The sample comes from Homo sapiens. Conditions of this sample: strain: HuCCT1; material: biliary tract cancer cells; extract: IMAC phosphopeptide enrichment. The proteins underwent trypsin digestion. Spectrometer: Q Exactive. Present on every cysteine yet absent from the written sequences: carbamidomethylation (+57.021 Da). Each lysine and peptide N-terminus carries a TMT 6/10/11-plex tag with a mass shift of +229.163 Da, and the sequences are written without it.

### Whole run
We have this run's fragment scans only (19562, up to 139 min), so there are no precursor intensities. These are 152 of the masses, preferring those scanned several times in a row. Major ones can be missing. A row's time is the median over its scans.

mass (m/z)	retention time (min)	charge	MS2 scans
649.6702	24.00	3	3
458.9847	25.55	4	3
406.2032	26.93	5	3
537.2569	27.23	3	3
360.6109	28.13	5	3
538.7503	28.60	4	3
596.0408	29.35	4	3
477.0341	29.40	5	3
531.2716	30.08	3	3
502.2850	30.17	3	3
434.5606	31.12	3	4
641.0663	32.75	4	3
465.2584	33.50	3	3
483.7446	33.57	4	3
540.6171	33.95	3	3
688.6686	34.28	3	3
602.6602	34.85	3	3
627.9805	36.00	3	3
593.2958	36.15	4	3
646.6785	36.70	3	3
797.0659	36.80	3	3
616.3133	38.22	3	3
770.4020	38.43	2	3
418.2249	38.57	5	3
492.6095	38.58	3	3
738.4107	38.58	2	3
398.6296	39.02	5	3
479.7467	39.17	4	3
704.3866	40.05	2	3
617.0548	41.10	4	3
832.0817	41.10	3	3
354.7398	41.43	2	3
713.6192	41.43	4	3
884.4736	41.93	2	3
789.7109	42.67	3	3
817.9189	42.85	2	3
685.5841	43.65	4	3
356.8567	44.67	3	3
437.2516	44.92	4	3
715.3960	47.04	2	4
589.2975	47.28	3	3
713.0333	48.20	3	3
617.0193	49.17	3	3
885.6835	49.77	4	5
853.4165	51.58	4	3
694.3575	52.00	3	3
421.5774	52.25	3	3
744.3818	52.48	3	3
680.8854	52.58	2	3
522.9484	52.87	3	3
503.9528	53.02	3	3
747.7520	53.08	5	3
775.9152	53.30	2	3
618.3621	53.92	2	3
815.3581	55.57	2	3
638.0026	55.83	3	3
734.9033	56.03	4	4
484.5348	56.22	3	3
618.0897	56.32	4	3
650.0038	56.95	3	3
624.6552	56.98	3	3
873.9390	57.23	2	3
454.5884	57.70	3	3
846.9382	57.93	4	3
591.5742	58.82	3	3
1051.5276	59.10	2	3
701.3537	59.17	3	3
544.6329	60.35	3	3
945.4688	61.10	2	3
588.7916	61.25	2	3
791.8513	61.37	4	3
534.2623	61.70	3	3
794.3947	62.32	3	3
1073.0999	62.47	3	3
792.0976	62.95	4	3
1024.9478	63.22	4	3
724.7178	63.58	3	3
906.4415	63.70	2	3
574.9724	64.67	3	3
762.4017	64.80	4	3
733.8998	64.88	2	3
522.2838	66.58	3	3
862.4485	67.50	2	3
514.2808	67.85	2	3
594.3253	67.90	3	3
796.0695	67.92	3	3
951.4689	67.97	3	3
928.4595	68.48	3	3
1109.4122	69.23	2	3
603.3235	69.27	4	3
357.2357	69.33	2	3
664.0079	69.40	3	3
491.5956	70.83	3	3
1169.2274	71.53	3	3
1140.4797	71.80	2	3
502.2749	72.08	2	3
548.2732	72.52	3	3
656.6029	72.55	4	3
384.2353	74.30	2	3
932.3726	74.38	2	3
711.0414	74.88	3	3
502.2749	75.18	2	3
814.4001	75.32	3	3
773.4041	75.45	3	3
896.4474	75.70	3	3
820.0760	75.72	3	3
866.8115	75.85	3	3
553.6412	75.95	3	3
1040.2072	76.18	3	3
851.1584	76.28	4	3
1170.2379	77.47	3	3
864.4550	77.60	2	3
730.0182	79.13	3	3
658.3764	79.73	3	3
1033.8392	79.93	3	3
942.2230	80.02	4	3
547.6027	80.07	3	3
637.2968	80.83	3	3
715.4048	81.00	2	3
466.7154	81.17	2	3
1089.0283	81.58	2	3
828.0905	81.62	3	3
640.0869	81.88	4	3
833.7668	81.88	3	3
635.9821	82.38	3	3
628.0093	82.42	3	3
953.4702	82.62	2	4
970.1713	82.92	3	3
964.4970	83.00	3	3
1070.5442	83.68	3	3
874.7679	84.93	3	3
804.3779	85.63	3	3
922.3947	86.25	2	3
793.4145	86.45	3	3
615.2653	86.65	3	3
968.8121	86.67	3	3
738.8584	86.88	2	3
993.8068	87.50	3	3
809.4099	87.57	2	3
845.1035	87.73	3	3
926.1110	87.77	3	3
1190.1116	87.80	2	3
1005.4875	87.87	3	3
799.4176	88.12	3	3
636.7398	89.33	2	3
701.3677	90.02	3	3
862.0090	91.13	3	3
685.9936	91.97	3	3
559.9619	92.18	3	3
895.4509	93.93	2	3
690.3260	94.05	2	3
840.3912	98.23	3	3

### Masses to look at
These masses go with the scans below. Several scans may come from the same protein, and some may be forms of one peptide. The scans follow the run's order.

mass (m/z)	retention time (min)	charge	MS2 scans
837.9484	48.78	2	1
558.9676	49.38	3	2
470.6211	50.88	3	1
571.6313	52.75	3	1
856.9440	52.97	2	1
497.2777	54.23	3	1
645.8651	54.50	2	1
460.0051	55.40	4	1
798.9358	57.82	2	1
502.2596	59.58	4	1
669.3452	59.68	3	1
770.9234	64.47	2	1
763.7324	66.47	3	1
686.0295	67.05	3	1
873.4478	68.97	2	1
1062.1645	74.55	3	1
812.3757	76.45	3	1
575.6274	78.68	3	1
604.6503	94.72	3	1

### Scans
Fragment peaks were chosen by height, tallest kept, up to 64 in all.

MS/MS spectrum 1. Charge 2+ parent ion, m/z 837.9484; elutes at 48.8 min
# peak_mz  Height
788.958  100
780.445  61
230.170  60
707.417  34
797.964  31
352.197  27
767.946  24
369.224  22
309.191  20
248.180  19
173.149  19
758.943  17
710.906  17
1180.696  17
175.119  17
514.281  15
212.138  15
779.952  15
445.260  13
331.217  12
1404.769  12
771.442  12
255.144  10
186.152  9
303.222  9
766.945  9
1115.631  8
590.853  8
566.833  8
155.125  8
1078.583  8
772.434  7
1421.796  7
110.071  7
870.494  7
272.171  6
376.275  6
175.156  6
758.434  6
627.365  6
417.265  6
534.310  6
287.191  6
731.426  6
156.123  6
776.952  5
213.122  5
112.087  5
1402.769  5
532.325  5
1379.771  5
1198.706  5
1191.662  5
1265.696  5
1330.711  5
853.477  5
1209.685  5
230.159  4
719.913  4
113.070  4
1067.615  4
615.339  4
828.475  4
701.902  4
First choice: TNS[+79.9663]LSRPGALPPR, high; or TNSLS[+79.9663]RPGALPPR, very low
These differ only in where the modification sits.
Protein: SH3 domain-containing kinase-binding protein 1 (SH3KBP1, Q96B97)
Fragment ions under the best match:
ion	m/z
precursor-H3PO4++	788.96
whole tag	230.17
y7+	707.42
y3-NH3+	352.20
y3+	369.22
y1+	175.12
b3-H3PO4+	514.28
b2+	445.26
b1+	331.22
y2-NH3+	255.14
a1+	303.22
y11-H3PO4++	566.83
b6-H3PO4+	870.49
y2+	272.17
b4-H3PO4+	627.37
a2+	417.27
imm(R-NH3)	112.09
y10++	532.33
b12-H3PO4++	701.90

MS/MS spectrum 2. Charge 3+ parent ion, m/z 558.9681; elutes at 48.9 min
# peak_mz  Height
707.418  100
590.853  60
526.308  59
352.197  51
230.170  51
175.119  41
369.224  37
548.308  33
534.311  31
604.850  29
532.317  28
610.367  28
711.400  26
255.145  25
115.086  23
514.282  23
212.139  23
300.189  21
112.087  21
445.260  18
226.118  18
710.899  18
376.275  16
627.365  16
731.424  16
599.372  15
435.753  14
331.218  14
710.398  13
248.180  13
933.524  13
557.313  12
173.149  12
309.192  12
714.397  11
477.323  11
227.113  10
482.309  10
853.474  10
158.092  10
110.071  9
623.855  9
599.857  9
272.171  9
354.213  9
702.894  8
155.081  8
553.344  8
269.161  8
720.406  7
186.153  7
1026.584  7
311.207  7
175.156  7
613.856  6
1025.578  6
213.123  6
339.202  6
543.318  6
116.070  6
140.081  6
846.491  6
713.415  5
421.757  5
The same neutral mass as scan 1, at another charge and at about the same time. Recurring here: that scan's b1+, b2+, y1+, y2+, y3+, y7+ and y10++.
First choice: TNS[+79.9663]LSRPGALPPR, very high
Protein: SH3 domain-containing kinase-binding protein 1 (SH3KBP1, Q96B97)
Fragment ions:
ion	m/z
y7+	707.42
precursor-H3PO4+++	526.31
y3-NH3+	352.20
whole tag	230.17
y1+	175.12
y3+	369.22
b9-H3PO4++	548.31
b10-H3PO4++	604.85
y10++	532.32
y6+	610.37
y2-NH3+	255.15
b3-H3PO4+	514.28
imm(R-NH3)	112.09
b2+	445.26
int. PGA	226.12
b4-H3PO4+	627.37
b6-H3PO4++	435.75
b1+	331.22
y9-NH3+	933.52
b5-H3PO4+	714.40
y4+	482.31
y1-NH3+	158.09
y12-H3PO4++	623.86
y2+	272.17
y7++	354.21
int. PG	155.08
y5+	553.34
int. PGAL	339.20
y8-NH3+	846.49

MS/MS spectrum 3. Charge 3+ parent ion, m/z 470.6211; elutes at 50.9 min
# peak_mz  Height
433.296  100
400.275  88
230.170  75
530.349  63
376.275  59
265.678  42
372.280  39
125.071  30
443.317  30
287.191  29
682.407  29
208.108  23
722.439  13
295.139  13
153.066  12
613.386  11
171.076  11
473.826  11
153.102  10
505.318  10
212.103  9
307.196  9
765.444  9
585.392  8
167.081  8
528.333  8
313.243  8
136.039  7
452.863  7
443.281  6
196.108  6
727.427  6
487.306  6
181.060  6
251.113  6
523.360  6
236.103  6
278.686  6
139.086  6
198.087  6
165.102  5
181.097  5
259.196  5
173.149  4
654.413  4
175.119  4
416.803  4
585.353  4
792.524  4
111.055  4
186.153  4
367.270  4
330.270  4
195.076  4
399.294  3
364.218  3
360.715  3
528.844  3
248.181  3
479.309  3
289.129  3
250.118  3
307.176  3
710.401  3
First choice: GLAGPPASPGK, very high
Protein: NHS-like protein 3 (NHSL3, Q9P206)
Fragment ions:
ion	m/z
y2+	433.30
b2+	400.28
whole tag	230.17
y3+	530.35
y1+	376.28
y3++	265.68
a2+	372.28
a3+	443.32
b1+	287.19
b6+	722.44
b4+	528.33
a1+	259.20

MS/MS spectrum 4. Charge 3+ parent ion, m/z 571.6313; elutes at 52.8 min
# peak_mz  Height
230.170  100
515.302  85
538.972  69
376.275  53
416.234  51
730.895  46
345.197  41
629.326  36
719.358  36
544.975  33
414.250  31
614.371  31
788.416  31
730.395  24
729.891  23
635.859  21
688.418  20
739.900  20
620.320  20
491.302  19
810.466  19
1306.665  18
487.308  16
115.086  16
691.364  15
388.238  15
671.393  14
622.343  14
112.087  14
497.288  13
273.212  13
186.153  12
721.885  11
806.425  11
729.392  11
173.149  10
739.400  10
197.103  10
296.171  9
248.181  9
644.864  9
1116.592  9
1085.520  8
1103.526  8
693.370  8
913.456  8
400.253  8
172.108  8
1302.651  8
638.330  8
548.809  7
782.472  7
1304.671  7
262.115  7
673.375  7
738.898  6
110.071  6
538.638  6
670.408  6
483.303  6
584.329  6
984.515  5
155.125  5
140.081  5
First choice: DAVVGRPS[+79.9663]MDK, very high
Protein: Atlastin-3 (ATL3, Q6DD88)
Fragment ions:
ion	m/z
whole tag	230.17
b3+	515.30
precursor-H3PO4+++	538.97
y1+	376.28
b2+	416.23
b1+	345.20
b6++	414.25
b4+	614.37
y5-H3PO4+	788.42
y10-H3PO4++	635.86
b10-H3PO4++	620.32
y2+	491.30
b6-NH3+	810.47
a3+	487.31
y4-H3PO4+	691.36
a2+	388.24
b5+	671.39
y3+	622.34
imm(R-NH3)	112.09
b3-H2O+	497.29

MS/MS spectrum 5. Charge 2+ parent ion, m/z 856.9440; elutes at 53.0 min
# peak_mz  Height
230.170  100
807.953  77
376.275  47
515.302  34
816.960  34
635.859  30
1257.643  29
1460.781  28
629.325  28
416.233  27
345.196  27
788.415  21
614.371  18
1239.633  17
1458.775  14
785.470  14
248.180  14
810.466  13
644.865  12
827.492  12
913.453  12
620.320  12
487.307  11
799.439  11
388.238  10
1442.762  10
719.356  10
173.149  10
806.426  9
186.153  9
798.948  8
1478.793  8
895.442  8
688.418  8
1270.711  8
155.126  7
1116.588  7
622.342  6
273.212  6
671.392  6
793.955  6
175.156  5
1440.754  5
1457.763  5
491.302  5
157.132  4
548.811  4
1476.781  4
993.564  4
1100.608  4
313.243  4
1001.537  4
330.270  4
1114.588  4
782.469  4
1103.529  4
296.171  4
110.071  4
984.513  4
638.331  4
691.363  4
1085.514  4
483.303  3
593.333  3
Same neutral mass as scan 4, at another charge and at about the same time. The peaks in common include that scan's b1+, b2+, b3+, b4+, b5+, y1+, y2+ and y3+.
First choice: DAVVGRPS[+79.9663]MDK, very high
Protein: Atlastin-3 (ATL3, Q6DD88)
Fragment ions:
ion	m/z
whole tag	230.17
precursor-H3PO4++	807.95
y1+	376.28
b3+	515.30
y10-H3PO4++	635.86
b2+	416.23
b1+	345.20
y5-H3PO4+	788.42
b4+	614.37
b10-H3PO4+	1239.63
b6-NH3+	810.47
b6+	827.49
b10-H3PO4++	620.32
a3+	487.31
a2+	388.24
y10-H3PO4+	1270.71
y3+	622.34
b5+	671.39
y2+	491.30
b8-H3PO4+	993.56
y8-H3PO4+	1100.61
y7-H3PO4+	1001.54
y4-H3PO4+	691.36

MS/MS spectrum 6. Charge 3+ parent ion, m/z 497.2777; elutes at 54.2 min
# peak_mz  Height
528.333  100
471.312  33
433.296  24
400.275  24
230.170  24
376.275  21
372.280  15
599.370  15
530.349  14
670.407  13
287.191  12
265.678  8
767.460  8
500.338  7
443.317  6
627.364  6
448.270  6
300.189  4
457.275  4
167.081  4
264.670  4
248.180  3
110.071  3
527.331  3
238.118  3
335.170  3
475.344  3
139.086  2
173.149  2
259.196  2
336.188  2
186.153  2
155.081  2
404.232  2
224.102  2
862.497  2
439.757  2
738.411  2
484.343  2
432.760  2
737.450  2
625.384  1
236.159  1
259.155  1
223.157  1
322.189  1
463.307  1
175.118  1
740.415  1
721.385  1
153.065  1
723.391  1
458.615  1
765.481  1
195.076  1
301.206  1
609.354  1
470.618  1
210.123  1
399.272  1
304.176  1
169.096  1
Against scan 3, this peptide measures about 79.97 Da heavier. Recurring here: that scan's b1+, b2+, b4+, y1+, y2+, y3+ and y3++.
First choice: GLAGPPAS[+79.9663]PGK, very high
Protein: NHS-like protein 3 (NHSL3, Q9P206)
Fragment ions:
ion	m/z
b4+	528.33
b3+	471.31
y2+	433.30
b2+	400.28
whole tag	230.17
y1+	376.28
a2+	372.28
y4-H3PO4+	599.37
y3+	530.35
y5-H3PO4+	670.41
b1+	287.19
y3++	265.68
y6-H3PO4+	767.46
a4+	500.34
a3+	443.32
y4-H3PO4++	300.19
a1+	259.20
int. GP	155.08
b8-H3PO4+	862.50
y7-H3PO4++	432.76
b5+	625.38
int. PA	169.10

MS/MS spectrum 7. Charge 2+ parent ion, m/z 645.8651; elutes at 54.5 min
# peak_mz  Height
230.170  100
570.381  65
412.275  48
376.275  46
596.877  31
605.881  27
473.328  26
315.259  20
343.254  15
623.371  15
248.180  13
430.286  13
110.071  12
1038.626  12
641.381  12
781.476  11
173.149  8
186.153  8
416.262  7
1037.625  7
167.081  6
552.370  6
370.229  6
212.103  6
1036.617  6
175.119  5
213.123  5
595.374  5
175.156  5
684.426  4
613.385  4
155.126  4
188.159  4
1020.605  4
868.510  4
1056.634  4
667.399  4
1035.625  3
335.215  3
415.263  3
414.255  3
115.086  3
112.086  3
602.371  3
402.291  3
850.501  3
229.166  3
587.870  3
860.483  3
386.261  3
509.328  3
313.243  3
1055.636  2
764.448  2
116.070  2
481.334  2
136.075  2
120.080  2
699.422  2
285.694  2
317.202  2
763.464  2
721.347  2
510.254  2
First choice: LS[+79.9663]PNPPK, very high
Protein: SWI/SNF-related matrix-associated actin-dependent regulator of chromatin subfamily A member 2 (SMARCA2, P51531)
Fragment ions:
ion	m/z
whole tag	230.17
y3+	570.38
b2-H3PO4+	412.28
y1+	376.28
precursor-H3PO4++	596.88
y2+	473.33
a1+	315.26
b1+	343.25
b4-H3PO4+	623.37
y5+	781.48
y3-H2O+	552.37
int. PN	212.10
y4+	684.43
y4-NH3+	667.40
y6-H3PO4+	850.50
b3-H3PO4+	509.33
y5-NH3+	764.45
b4+	721.35
b2+	510.25

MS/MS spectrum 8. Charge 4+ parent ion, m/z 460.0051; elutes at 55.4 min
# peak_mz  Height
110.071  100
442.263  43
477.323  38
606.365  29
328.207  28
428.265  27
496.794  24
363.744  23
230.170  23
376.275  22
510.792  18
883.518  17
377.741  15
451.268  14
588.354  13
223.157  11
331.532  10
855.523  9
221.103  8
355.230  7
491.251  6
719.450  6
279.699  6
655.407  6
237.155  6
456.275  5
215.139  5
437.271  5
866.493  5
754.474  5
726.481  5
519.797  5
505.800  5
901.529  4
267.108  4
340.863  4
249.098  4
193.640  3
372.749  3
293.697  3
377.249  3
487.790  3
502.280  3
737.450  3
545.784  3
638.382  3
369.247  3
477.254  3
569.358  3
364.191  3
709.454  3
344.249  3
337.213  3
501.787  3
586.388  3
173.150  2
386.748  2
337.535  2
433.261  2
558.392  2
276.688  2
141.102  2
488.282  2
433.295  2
First choice: RSLS[+79.9663]VEHLETK, very high
Protein: Tyrosine-protein phosphatase non-receptor type 3 (PTPN3, P26045)
Fragment ions:
ion	m/z
imm(H)	110.07
b6-H3PO4++	442.26
y2+	477.32
y3+	606.37
b4-H3PO4++	328.21
whole tag	230.17
y1+	376.28
b7-H3PO4++	510.79
b6-H3PO4+	883.52
b5-H3PO4++	377.74
y3-H2O+	588.35
b6++	491.25
y4+	719.45
b4-H3PO4+	655.41
b2++	237.16
b2-NH3+	456.28
b5-H3PO4+	754.47
int. EH	267.11
int. EH-H2O	249.10
b1++	193.64
b3++	293.70
b3-NH3+	569.36
b3+	586.39
a3+	558.39

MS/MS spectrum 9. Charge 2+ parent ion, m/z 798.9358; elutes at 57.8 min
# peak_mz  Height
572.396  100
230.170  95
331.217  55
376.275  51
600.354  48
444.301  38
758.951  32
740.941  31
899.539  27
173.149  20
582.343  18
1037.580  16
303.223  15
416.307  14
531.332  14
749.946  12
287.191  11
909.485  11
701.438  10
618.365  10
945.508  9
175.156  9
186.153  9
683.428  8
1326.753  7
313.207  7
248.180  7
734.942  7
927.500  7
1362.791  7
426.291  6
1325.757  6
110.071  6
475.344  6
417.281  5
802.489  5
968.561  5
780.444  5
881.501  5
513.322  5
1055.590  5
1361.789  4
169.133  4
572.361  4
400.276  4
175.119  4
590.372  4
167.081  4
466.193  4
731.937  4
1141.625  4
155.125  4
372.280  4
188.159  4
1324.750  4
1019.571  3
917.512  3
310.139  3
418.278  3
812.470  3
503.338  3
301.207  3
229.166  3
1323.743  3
First choice: TLSS[+79.9663]PTEPVK, very high
Protein: Proteasome subunit beta type-10 (PSMB10, P40306)
Fragment ions:
ion	m/z
y3+	572.40
whole tag	230.17
b1+	331.22
y1+	376.28
b4-H3PO4+	600.35
b2+	444.30
y6+	899.54
a1+	303.22
a2+	416.31
b3+	531.33
precursor-H3PO4++	749.95
y4+	701.44
y4-H2O+	683.43
b7-H3PO4+	927.50
b2-H2O+	426.29
y2+	475.34
y5+	802.49
y7-H3PO4+	968.56
b3-H2O+	513.32
y8-H3PO4+	1055.59
a3+	503.34

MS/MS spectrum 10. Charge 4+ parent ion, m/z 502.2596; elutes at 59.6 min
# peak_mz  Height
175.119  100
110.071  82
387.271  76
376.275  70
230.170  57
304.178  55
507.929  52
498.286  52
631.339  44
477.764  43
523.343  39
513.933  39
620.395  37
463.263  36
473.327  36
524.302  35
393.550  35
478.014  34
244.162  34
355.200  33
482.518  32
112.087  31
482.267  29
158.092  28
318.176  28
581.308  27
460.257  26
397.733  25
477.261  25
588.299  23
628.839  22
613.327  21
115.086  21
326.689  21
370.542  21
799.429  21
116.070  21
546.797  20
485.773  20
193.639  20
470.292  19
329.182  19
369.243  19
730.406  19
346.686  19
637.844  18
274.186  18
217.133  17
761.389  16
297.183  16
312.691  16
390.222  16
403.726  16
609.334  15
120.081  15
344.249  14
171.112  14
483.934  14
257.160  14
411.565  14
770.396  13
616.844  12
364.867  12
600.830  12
First choice: REHGPFRS[+79.9663]VEDLVR, very high
Protein: Endonuclease/exonuclease/phosphatase family domain-containing protein 1 (EEPD1, Q7L9B9)
Fragment ions:
ion	m/z
y1+	175.12
imm(H)	110.07
y3+	387.27
whole tag	230.17
int. FR	304.18
b2-NH3+	498.29
y5+	631.34
precursor-H3PO4++++	477.76
precursor-H3PO4++++ iso1	478.01
b4++	355.20
imm(R-NH3)	112.09
y1-NH3+	158.09
b3-NH3++	318.18
b6++	477.26
y11-H3PO4++	628.84
y5-H2O+	613.33
b3++	326.69
b7+++	370.54
y7-H3PO4+	799.43
b7-NH3++	546.80
b1++	193.64
y6+	730.41
b4-NH3++	346.69
y2+	274.19
b11-H3PO4++	761.39
b5++	403.73
imm(F)	120.08
y2-NH3+	257.16

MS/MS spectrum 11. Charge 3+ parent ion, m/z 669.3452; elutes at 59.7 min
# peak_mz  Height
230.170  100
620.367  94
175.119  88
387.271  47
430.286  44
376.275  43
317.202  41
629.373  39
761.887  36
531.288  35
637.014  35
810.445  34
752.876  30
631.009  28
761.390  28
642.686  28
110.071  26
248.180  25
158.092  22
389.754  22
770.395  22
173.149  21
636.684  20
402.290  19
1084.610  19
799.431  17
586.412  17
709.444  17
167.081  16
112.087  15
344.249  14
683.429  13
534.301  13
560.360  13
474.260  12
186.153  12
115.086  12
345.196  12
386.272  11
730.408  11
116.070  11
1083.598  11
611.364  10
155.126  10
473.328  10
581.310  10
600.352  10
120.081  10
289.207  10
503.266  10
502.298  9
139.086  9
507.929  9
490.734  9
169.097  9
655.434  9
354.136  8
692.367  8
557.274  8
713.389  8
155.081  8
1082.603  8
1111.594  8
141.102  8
Same neutral mass as scan 10, at another charge and at about the same time. Shared peaks include that scan's y1+, y3+ and y6+.
First choice: REHGPFRS[+79.9663]VEDLVR, high
Protein: Endonuclease/exonuclease/phosphatase family domain-containing protein 1 (EEPD1, Q7L9B9)
Fragment ions:
ion	m/z
whole tag	230.17
y1+	175.12
y3+	387.27
y13-H3PO4++	761.89
precursor-H3PO4+++ iso1	637.01
b11-H3PO4++	761.39
imm(H)	110.07
y1-NH3+	158.09
precursor-H3PO4+++	636.68
y7-H3PO4+	799.43
imm(R-NH3)	112.09
b1+	386.27
y6+	730.41
imm(F)	120.08
y4+	502.30
b4-NH3+	692.37
y6-NH3+	713.39

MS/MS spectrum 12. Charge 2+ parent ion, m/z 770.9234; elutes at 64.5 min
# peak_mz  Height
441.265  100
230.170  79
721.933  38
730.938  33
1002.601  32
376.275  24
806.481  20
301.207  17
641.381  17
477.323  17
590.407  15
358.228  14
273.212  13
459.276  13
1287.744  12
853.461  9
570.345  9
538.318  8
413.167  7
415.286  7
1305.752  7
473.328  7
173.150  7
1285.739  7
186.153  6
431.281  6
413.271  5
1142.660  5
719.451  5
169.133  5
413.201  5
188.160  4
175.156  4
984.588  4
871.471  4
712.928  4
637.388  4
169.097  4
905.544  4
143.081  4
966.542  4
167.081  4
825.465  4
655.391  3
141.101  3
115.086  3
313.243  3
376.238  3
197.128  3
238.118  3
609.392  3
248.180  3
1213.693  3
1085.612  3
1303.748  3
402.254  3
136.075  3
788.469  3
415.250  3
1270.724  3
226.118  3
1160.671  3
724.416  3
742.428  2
First choice: AGT[+79.9663]PVSELTK, very high
Protein: NEDD4-binding protein 1 (N4BP1, O75113)
Fragment ions:
ion	m/z
b3-H3PO4+	441.27
whole tag	230.17
precursor-H3PO4++	721.93
y7+	1002.60
y1+	376.28
y5+	806.48
b1+	301.21
y2+	477.32
y3+	590.41
b2+	358.23
a1+	273.21
b7-H3PO4+	853.46
b4-H3PO4+	538.32
y9-H3PO4+	1142.66
y4+	719.45
int. PV-CO	169.13
int. PVSE	413.20
y7-H2O+	984.59
b5-H3PO4+	637.39
y6+	905.54
b8-H3PO4+	966.54
int. PV	197.13
y5-H2O+	788.47
b6-H3PO4+	724.42

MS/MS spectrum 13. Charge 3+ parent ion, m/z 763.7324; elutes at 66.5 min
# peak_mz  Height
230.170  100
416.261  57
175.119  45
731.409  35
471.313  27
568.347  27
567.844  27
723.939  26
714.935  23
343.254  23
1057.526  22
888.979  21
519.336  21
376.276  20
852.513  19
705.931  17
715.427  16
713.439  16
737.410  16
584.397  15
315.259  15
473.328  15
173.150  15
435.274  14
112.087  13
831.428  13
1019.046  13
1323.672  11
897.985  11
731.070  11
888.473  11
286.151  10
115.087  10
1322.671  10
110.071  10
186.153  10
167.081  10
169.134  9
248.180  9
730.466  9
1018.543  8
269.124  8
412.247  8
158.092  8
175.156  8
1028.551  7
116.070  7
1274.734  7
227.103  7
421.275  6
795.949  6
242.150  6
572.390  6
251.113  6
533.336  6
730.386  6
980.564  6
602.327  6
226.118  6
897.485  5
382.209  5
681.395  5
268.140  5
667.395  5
First choice: LQLERPVS[+79.9663]PETQADLQR, very high
Protein: NHS-like protein 3 (NHSL3, Q9P206)
Fragment ions:
ion	m/z
whole tag	230.17
y3+	416.26
y1+	175.12
b2+	471.31
b8-H3PO4++ iso1	568.35
b8-H3PO4++	567.84
b1+	343.25
y9+	1057.53
b14-H3PO4++ iso1	888.98
b5-NH3+	852.51
b4+	713.44
b3+	584.40
a1+	315.26
b5++	435.27
imm(R-NH3)	112.09
y7+	831.43
y12-H3PO4+ iso1	1323.67
precursor-H3PO4+++	731.07
b14-H3PO4++	888.47
y2-NH3+	286.15
y12-H3PO4+	1322.67
y1-NH3+	158.09
int. PE	227.10
int. QL	242.15
b7++	533.34
y6+	730.39
y5+	602.33

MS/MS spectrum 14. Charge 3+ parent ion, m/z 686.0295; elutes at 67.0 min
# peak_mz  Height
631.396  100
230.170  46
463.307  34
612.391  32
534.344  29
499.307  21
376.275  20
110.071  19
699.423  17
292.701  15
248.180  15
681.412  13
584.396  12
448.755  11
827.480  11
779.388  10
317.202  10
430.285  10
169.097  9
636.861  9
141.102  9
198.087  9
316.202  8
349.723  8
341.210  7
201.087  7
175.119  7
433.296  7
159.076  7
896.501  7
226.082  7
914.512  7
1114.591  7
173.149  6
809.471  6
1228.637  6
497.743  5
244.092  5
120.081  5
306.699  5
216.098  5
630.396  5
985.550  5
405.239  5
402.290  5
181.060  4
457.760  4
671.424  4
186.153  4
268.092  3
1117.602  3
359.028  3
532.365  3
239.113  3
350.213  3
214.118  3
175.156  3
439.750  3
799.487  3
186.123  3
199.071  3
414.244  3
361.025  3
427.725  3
First choice: SIS[+79.9663]LSQSAENVPASK, high; or SISLS[+79.9663]QSAENVPASK, very low
These differ only in where the modification sits.
Protein: Guanine nucleotide exchange factor subunit RIC1 (RIC1, Q4ADV7)
Fragment ions under the best match:
ion	m/z
y4+	631.40
whole tag	230.17
y2+	463.31
b4-H3PO4+	612.39
y3+	534.34
b3-H3PO4+	499.31
y1+	376.28
b5-H3PO4+	699.42
b6-H3PO4+	827.48
b5-H2O+	779.39
b1+	317.20
b2+	430.29
int. PA	169.10
int. PA-CO	141.10
int. SQ-H2O	198.09
y4++	316.20
int. AE	201.09
int. SA	159.08
int. EN-H2O	226.08
b7-H3PO4+	914.51
b9-H3PO4+	1114.59
b10-H3PO4+	1228.64
int. EN	244.09
int. SQ	216.10
b8-H3PO4+	985.55
a2+	402.29
int. NV	214.12
int. NV-CO	186.12
y6-NH3++	414.24

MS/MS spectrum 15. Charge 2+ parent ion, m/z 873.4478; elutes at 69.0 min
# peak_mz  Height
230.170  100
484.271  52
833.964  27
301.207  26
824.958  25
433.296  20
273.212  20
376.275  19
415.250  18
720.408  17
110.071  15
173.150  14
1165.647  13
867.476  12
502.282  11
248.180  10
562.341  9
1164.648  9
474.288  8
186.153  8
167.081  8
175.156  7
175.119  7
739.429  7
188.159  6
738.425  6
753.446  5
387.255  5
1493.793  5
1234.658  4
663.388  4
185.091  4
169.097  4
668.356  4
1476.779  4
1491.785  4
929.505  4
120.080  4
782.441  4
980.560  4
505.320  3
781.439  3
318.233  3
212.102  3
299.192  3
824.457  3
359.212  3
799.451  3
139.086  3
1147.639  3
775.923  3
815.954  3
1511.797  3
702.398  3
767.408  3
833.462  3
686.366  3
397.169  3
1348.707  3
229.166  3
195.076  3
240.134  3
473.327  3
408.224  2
First choice: ANS[+79.9663]PSLFGTEGK, high; or ANSPS[+79.9663]LFGTEGK, very low
These differ only in where the modification sits.
Protein: SH3 domain-containing kinase-binding protein 1 (SH3KBP1, Q96B97)
Fragment ions under the best match:
ion	m/z
whole tag	230.17
b3-H3PO4+	484.27
b1+	301.21
y2+	433.30
a1+	273.21
y1+	376.28
b2+	415.25
y5+	720.41
y6+	867.48
y3+	562.34
y9+	1164.65
a2+	387.26
y4+	663.39
b5-H3PO4+	668.36
imm(F)	120.08
y7+	980.56
b6-H3PO4+	781.44
precursor-H3PO4++	824.46
y5-H2O+	702.40

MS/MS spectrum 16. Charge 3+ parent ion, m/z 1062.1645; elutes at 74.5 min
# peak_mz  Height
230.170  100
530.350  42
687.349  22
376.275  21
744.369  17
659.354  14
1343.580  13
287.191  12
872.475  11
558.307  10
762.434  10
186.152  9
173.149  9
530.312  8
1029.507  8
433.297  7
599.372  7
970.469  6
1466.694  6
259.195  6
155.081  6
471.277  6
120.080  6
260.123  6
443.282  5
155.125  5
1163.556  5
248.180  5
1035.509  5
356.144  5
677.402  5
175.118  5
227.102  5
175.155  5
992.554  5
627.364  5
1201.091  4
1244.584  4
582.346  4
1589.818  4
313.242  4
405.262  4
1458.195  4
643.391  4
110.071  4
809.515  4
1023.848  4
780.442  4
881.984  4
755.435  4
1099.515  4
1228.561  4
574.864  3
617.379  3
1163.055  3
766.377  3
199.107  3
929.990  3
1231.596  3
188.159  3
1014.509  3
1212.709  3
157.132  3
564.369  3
First choice: GPSSEGPEEEDGEGFSFKYS[+79.9663]PGK, moderate; or GPSSEGPEEEDGEGFS[+79.9663]FKYSPGK, very low
These differ only in where the modification sits.
Protein: Matrix-remodeling-associated protein 7 (MXRA7, P84157)
Fragment ions under the best match:
ion	m/z
whole tag	230.17
y3+	530.35
b5+	687.35
y1+	376.28
b6+	744.37
a5+	659.35
b11+	1343.58
b1+	287.19
y12-H3PO4++	872.48
b4+	558.31
y5-H3PO4+	762.43
a4+	530.31
precursor-H3PO4+++	1029.51
y2+	433.30
y4-H3PO4+	599.37
b8+	970.47
a1+	259.20
int. GP	155.08
b3+	471.28
imm(F)	120.08
a3+	443.28
b18++ iso1	1163.56
int. PEE	356.14
y8-H3PO4++	677.40
int. PE	227.10
b19++	1244.58
b9+	1099.52
b10+	1228.56
b18++	1163.06
int. PE-CO	199.11
y13-H3PO4++	929.99

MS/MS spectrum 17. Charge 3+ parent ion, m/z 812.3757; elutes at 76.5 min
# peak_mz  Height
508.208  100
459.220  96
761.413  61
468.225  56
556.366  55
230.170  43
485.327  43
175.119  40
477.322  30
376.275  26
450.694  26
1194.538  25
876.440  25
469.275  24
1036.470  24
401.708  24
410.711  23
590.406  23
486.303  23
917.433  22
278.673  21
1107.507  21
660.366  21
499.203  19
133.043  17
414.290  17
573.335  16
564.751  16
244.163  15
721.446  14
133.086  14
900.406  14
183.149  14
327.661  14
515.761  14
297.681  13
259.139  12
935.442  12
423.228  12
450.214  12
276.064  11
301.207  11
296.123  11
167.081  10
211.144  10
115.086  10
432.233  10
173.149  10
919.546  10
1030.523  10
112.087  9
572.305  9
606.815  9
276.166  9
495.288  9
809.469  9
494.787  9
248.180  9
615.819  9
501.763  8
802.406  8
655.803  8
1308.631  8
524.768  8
First choice: TRS[+79.9663]MDDLLSACDTSSPLTR, high; or T[+79.9663]RSMDDLLSACDTSSPLTR, very low
These differ only in where the modification sits.
Protein: Phosphatidylinositol-3,5-bisphosphate 3-phosphatase MTMR4 (MTMR4, Q9NYA4)
Fragment ions under the best match:
ion	m/z
b6++	508.21
b6-H3PO4++	459.22
y7+	761.41
whole tag	230.17
y1+	175.12
b5++	450.69
y11+	1194.54
y8+	876.44
y4-NH3+	469.28
y9+	1036.47
b5-H3PO4++	401.71
y4+	486.30
b6-H3PO4+	917.43
b3-H3PO4++	278.67
y10+	1107.51
y6+	660.37
b6-H2O++	499.20
imm(C(cam))	133.04
y5+	573.34
b7++	564.75
b2++	244.16
int. PL-CO	183.15
b3++	327.66
b7-H3PO4++	515.76
y2-NH3+	259.14
int. CD	276.06
int. PL	211.14
b7-H3PO4+	1030.52
imm(R-NH3)	112.09
b8-H3PO4++	572.31
y2+	276.17
b9-H3PO4++	615.82
b5-H3PO4+	802.41
b9-H2O++	655.80

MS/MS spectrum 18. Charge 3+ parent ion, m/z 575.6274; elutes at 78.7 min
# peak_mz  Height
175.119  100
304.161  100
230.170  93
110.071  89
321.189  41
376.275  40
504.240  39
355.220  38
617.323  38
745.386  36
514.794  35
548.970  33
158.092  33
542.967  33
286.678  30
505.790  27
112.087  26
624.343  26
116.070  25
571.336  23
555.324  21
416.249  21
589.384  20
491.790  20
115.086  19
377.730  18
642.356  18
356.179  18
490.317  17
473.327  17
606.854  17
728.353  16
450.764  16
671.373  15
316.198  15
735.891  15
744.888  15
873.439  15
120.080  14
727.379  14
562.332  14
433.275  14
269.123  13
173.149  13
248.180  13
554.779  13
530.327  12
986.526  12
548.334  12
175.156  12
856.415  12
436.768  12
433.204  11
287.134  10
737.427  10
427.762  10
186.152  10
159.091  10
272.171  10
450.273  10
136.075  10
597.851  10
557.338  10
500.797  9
First choice: WRS[+79.9663]LQQLAEER, very high
Protein: Spectrin alpha chain, non-erythrocytic 1 (SPTAN1, Q13813)
Fragment ions:
ion	m/z
y1+	175.12
y2+	304.16
whole tag	230.17
b3-H3PO4++	321.19
y4+	504.24
y5+	617.32
y6+	745.39
y1-NH3+	158.09
precursor-H3PO4+++	542.97
b2++	286.68
b6-H3PO4++	505.79
imm(R-NH3)	112.09
b2-NH3+	555.32
b1+	416.25
b4-H3PO4++	377.73
y6-NH3+	728.35
y7+	873.44
b7-H3PO4++	562.33
b6++	554.78
y8+	986.53
y7-NH3+	856.42
y3+	433.20
y2-NH3+	287.13
imm(W)	159.09
b8-H3PO4++	597.85

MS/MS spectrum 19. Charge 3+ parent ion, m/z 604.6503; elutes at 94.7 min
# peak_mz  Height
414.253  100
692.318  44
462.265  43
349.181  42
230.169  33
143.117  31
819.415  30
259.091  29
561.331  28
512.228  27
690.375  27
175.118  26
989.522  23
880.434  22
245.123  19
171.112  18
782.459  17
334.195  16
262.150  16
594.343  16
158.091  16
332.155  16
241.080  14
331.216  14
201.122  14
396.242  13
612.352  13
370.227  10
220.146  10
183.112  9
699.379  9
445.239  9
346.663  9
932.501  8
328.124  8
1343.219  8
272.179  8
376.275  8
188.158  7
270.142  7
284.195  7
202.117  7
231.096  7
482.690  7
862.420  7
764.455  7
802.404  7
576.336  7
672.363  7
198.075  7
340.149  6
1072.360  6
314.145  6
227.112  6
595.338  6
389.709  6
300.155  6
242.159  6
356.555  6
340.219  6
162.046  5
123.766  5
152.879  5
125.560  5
First choice: TT[+79.9663]PTLGLEEVLSSR, very high
Protein: Krueppel-like factor 4 (KLF4, O43474)
Fragment ions:
ion	m/z
b2-H3PO4+	414.25
b4-H2O+	692.32
y4+	462.27
y3+	349.18
whole tag	230.17
int. LG-CO	143.12
y7+	819.42
int. EE	259.09
y5+	561.33
b2+	512.23
y6+	690.38
y1+	175.12
y9+	989.52
b6+	880.43
y2-NH3+	245.12
int. LG	171.11
b6-H3PO4+	782.46
y2+	262.15
y1-NH3+	158.09
y3-NH3+	332.16
int. EE-H2O	241.08
b1+	331.22
int. LS	201.12
b4-H3PO4+	612.35
int. LS-H2O	183.11
y4-NH3+	445.24
y8+	932.50
int. LGL	284.20
int. EE-CO	231.10
b6-H2O+	862.42
y6-H2O+	672.36
int. GLE	300.16

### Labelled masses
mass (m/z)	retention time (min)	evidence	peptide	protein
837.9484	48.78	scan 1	TNS[+79.9663]LSRPGALPPR (site uncertain)	SH3KBP1
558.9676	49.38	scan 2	TNS[+79.9663]LSRPGALPPR	SH3KBP1
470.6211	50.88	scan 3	GLAGPPASPGK	NHSL3
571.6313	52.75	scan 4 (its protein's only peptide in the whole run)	DAVVGRPS[+79.9663]MDK	ATL3 (rests on one peptide)
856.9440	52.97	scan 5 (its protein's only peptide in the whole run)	DAVVGRPS[+79.9663]MDK	ATL3 (rests on one peptide)
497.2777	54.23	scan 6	GLAGPPAS[+79.9663]PGK	NHSL3
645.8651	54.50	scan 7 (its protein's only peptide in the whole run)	LS[+79.9663]PNPPK	SMARCA2 (rests on one peptide)
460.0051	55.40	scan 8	RSLS[+79.9663]VEHLETK	PTPN3
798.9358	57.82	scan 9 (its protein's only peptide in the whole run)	TLSS[+79.9663]PTEPVK	PSMB10 (rests on one peptide)
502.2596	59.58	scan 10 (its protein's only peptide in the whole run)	REHGPFRS[+79.9663]VEDLVR	EEPD1 (rests on one peptide)
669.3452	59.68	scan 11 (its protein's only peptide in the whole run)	REHGPFRS[+79.9663]VEDLVR	EEPD1 (rests on one peptide)
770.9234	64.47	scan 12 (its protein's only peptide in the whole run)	AGT[+79.9663]PVSELTK	N4BP1 (rests on one peptide)
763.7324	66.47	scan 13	LQLERPVS[+79.9663]PETQADLQR	NHSL3
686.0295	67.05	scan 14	SIS[+79.9663]LSQSAENVPASK (site uncertain)	RIC1
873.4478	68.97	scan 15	ANS[+79.9663]PSLFGTEGK (site uncertain)	SH3KBP1
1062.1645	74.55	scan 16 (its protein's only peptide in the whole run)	GPSSEGPEEEDGEGFSFKYS[+79.9663]PGK (site uncertain)	MXRA7 (rests on one peptide)
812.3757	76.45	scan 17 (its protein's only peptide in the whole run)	TRS[+79.9663]MDDLLSACDTSSPLTR (site uncertain)	MTMR4 (rests on one peptide)
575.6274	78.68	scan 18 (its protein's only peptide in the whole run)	WRS[+79.9663]LQQLAEER	SPTAN1 (rests on one peptide)
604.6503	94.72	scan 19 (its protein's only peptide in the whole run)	TT[+79.9663]PTLGLEEVLSSR	KLF4 (rests on one peptide)

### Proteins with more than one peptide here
- Scans 1, 2 and 15: 2 peptides of SH3 domain-containing kinase-binding protein 1 (SH3KBP1, Q96B97). These scans cover residues 408-420 and 585-596 of its 665 residues.
- Scans 3, 6 and 13: 2 peptides of NHS-like protein 3 (NHSL3, Q9P206). These scans cover residues 538-548 and 922-938 of its 1035 residues.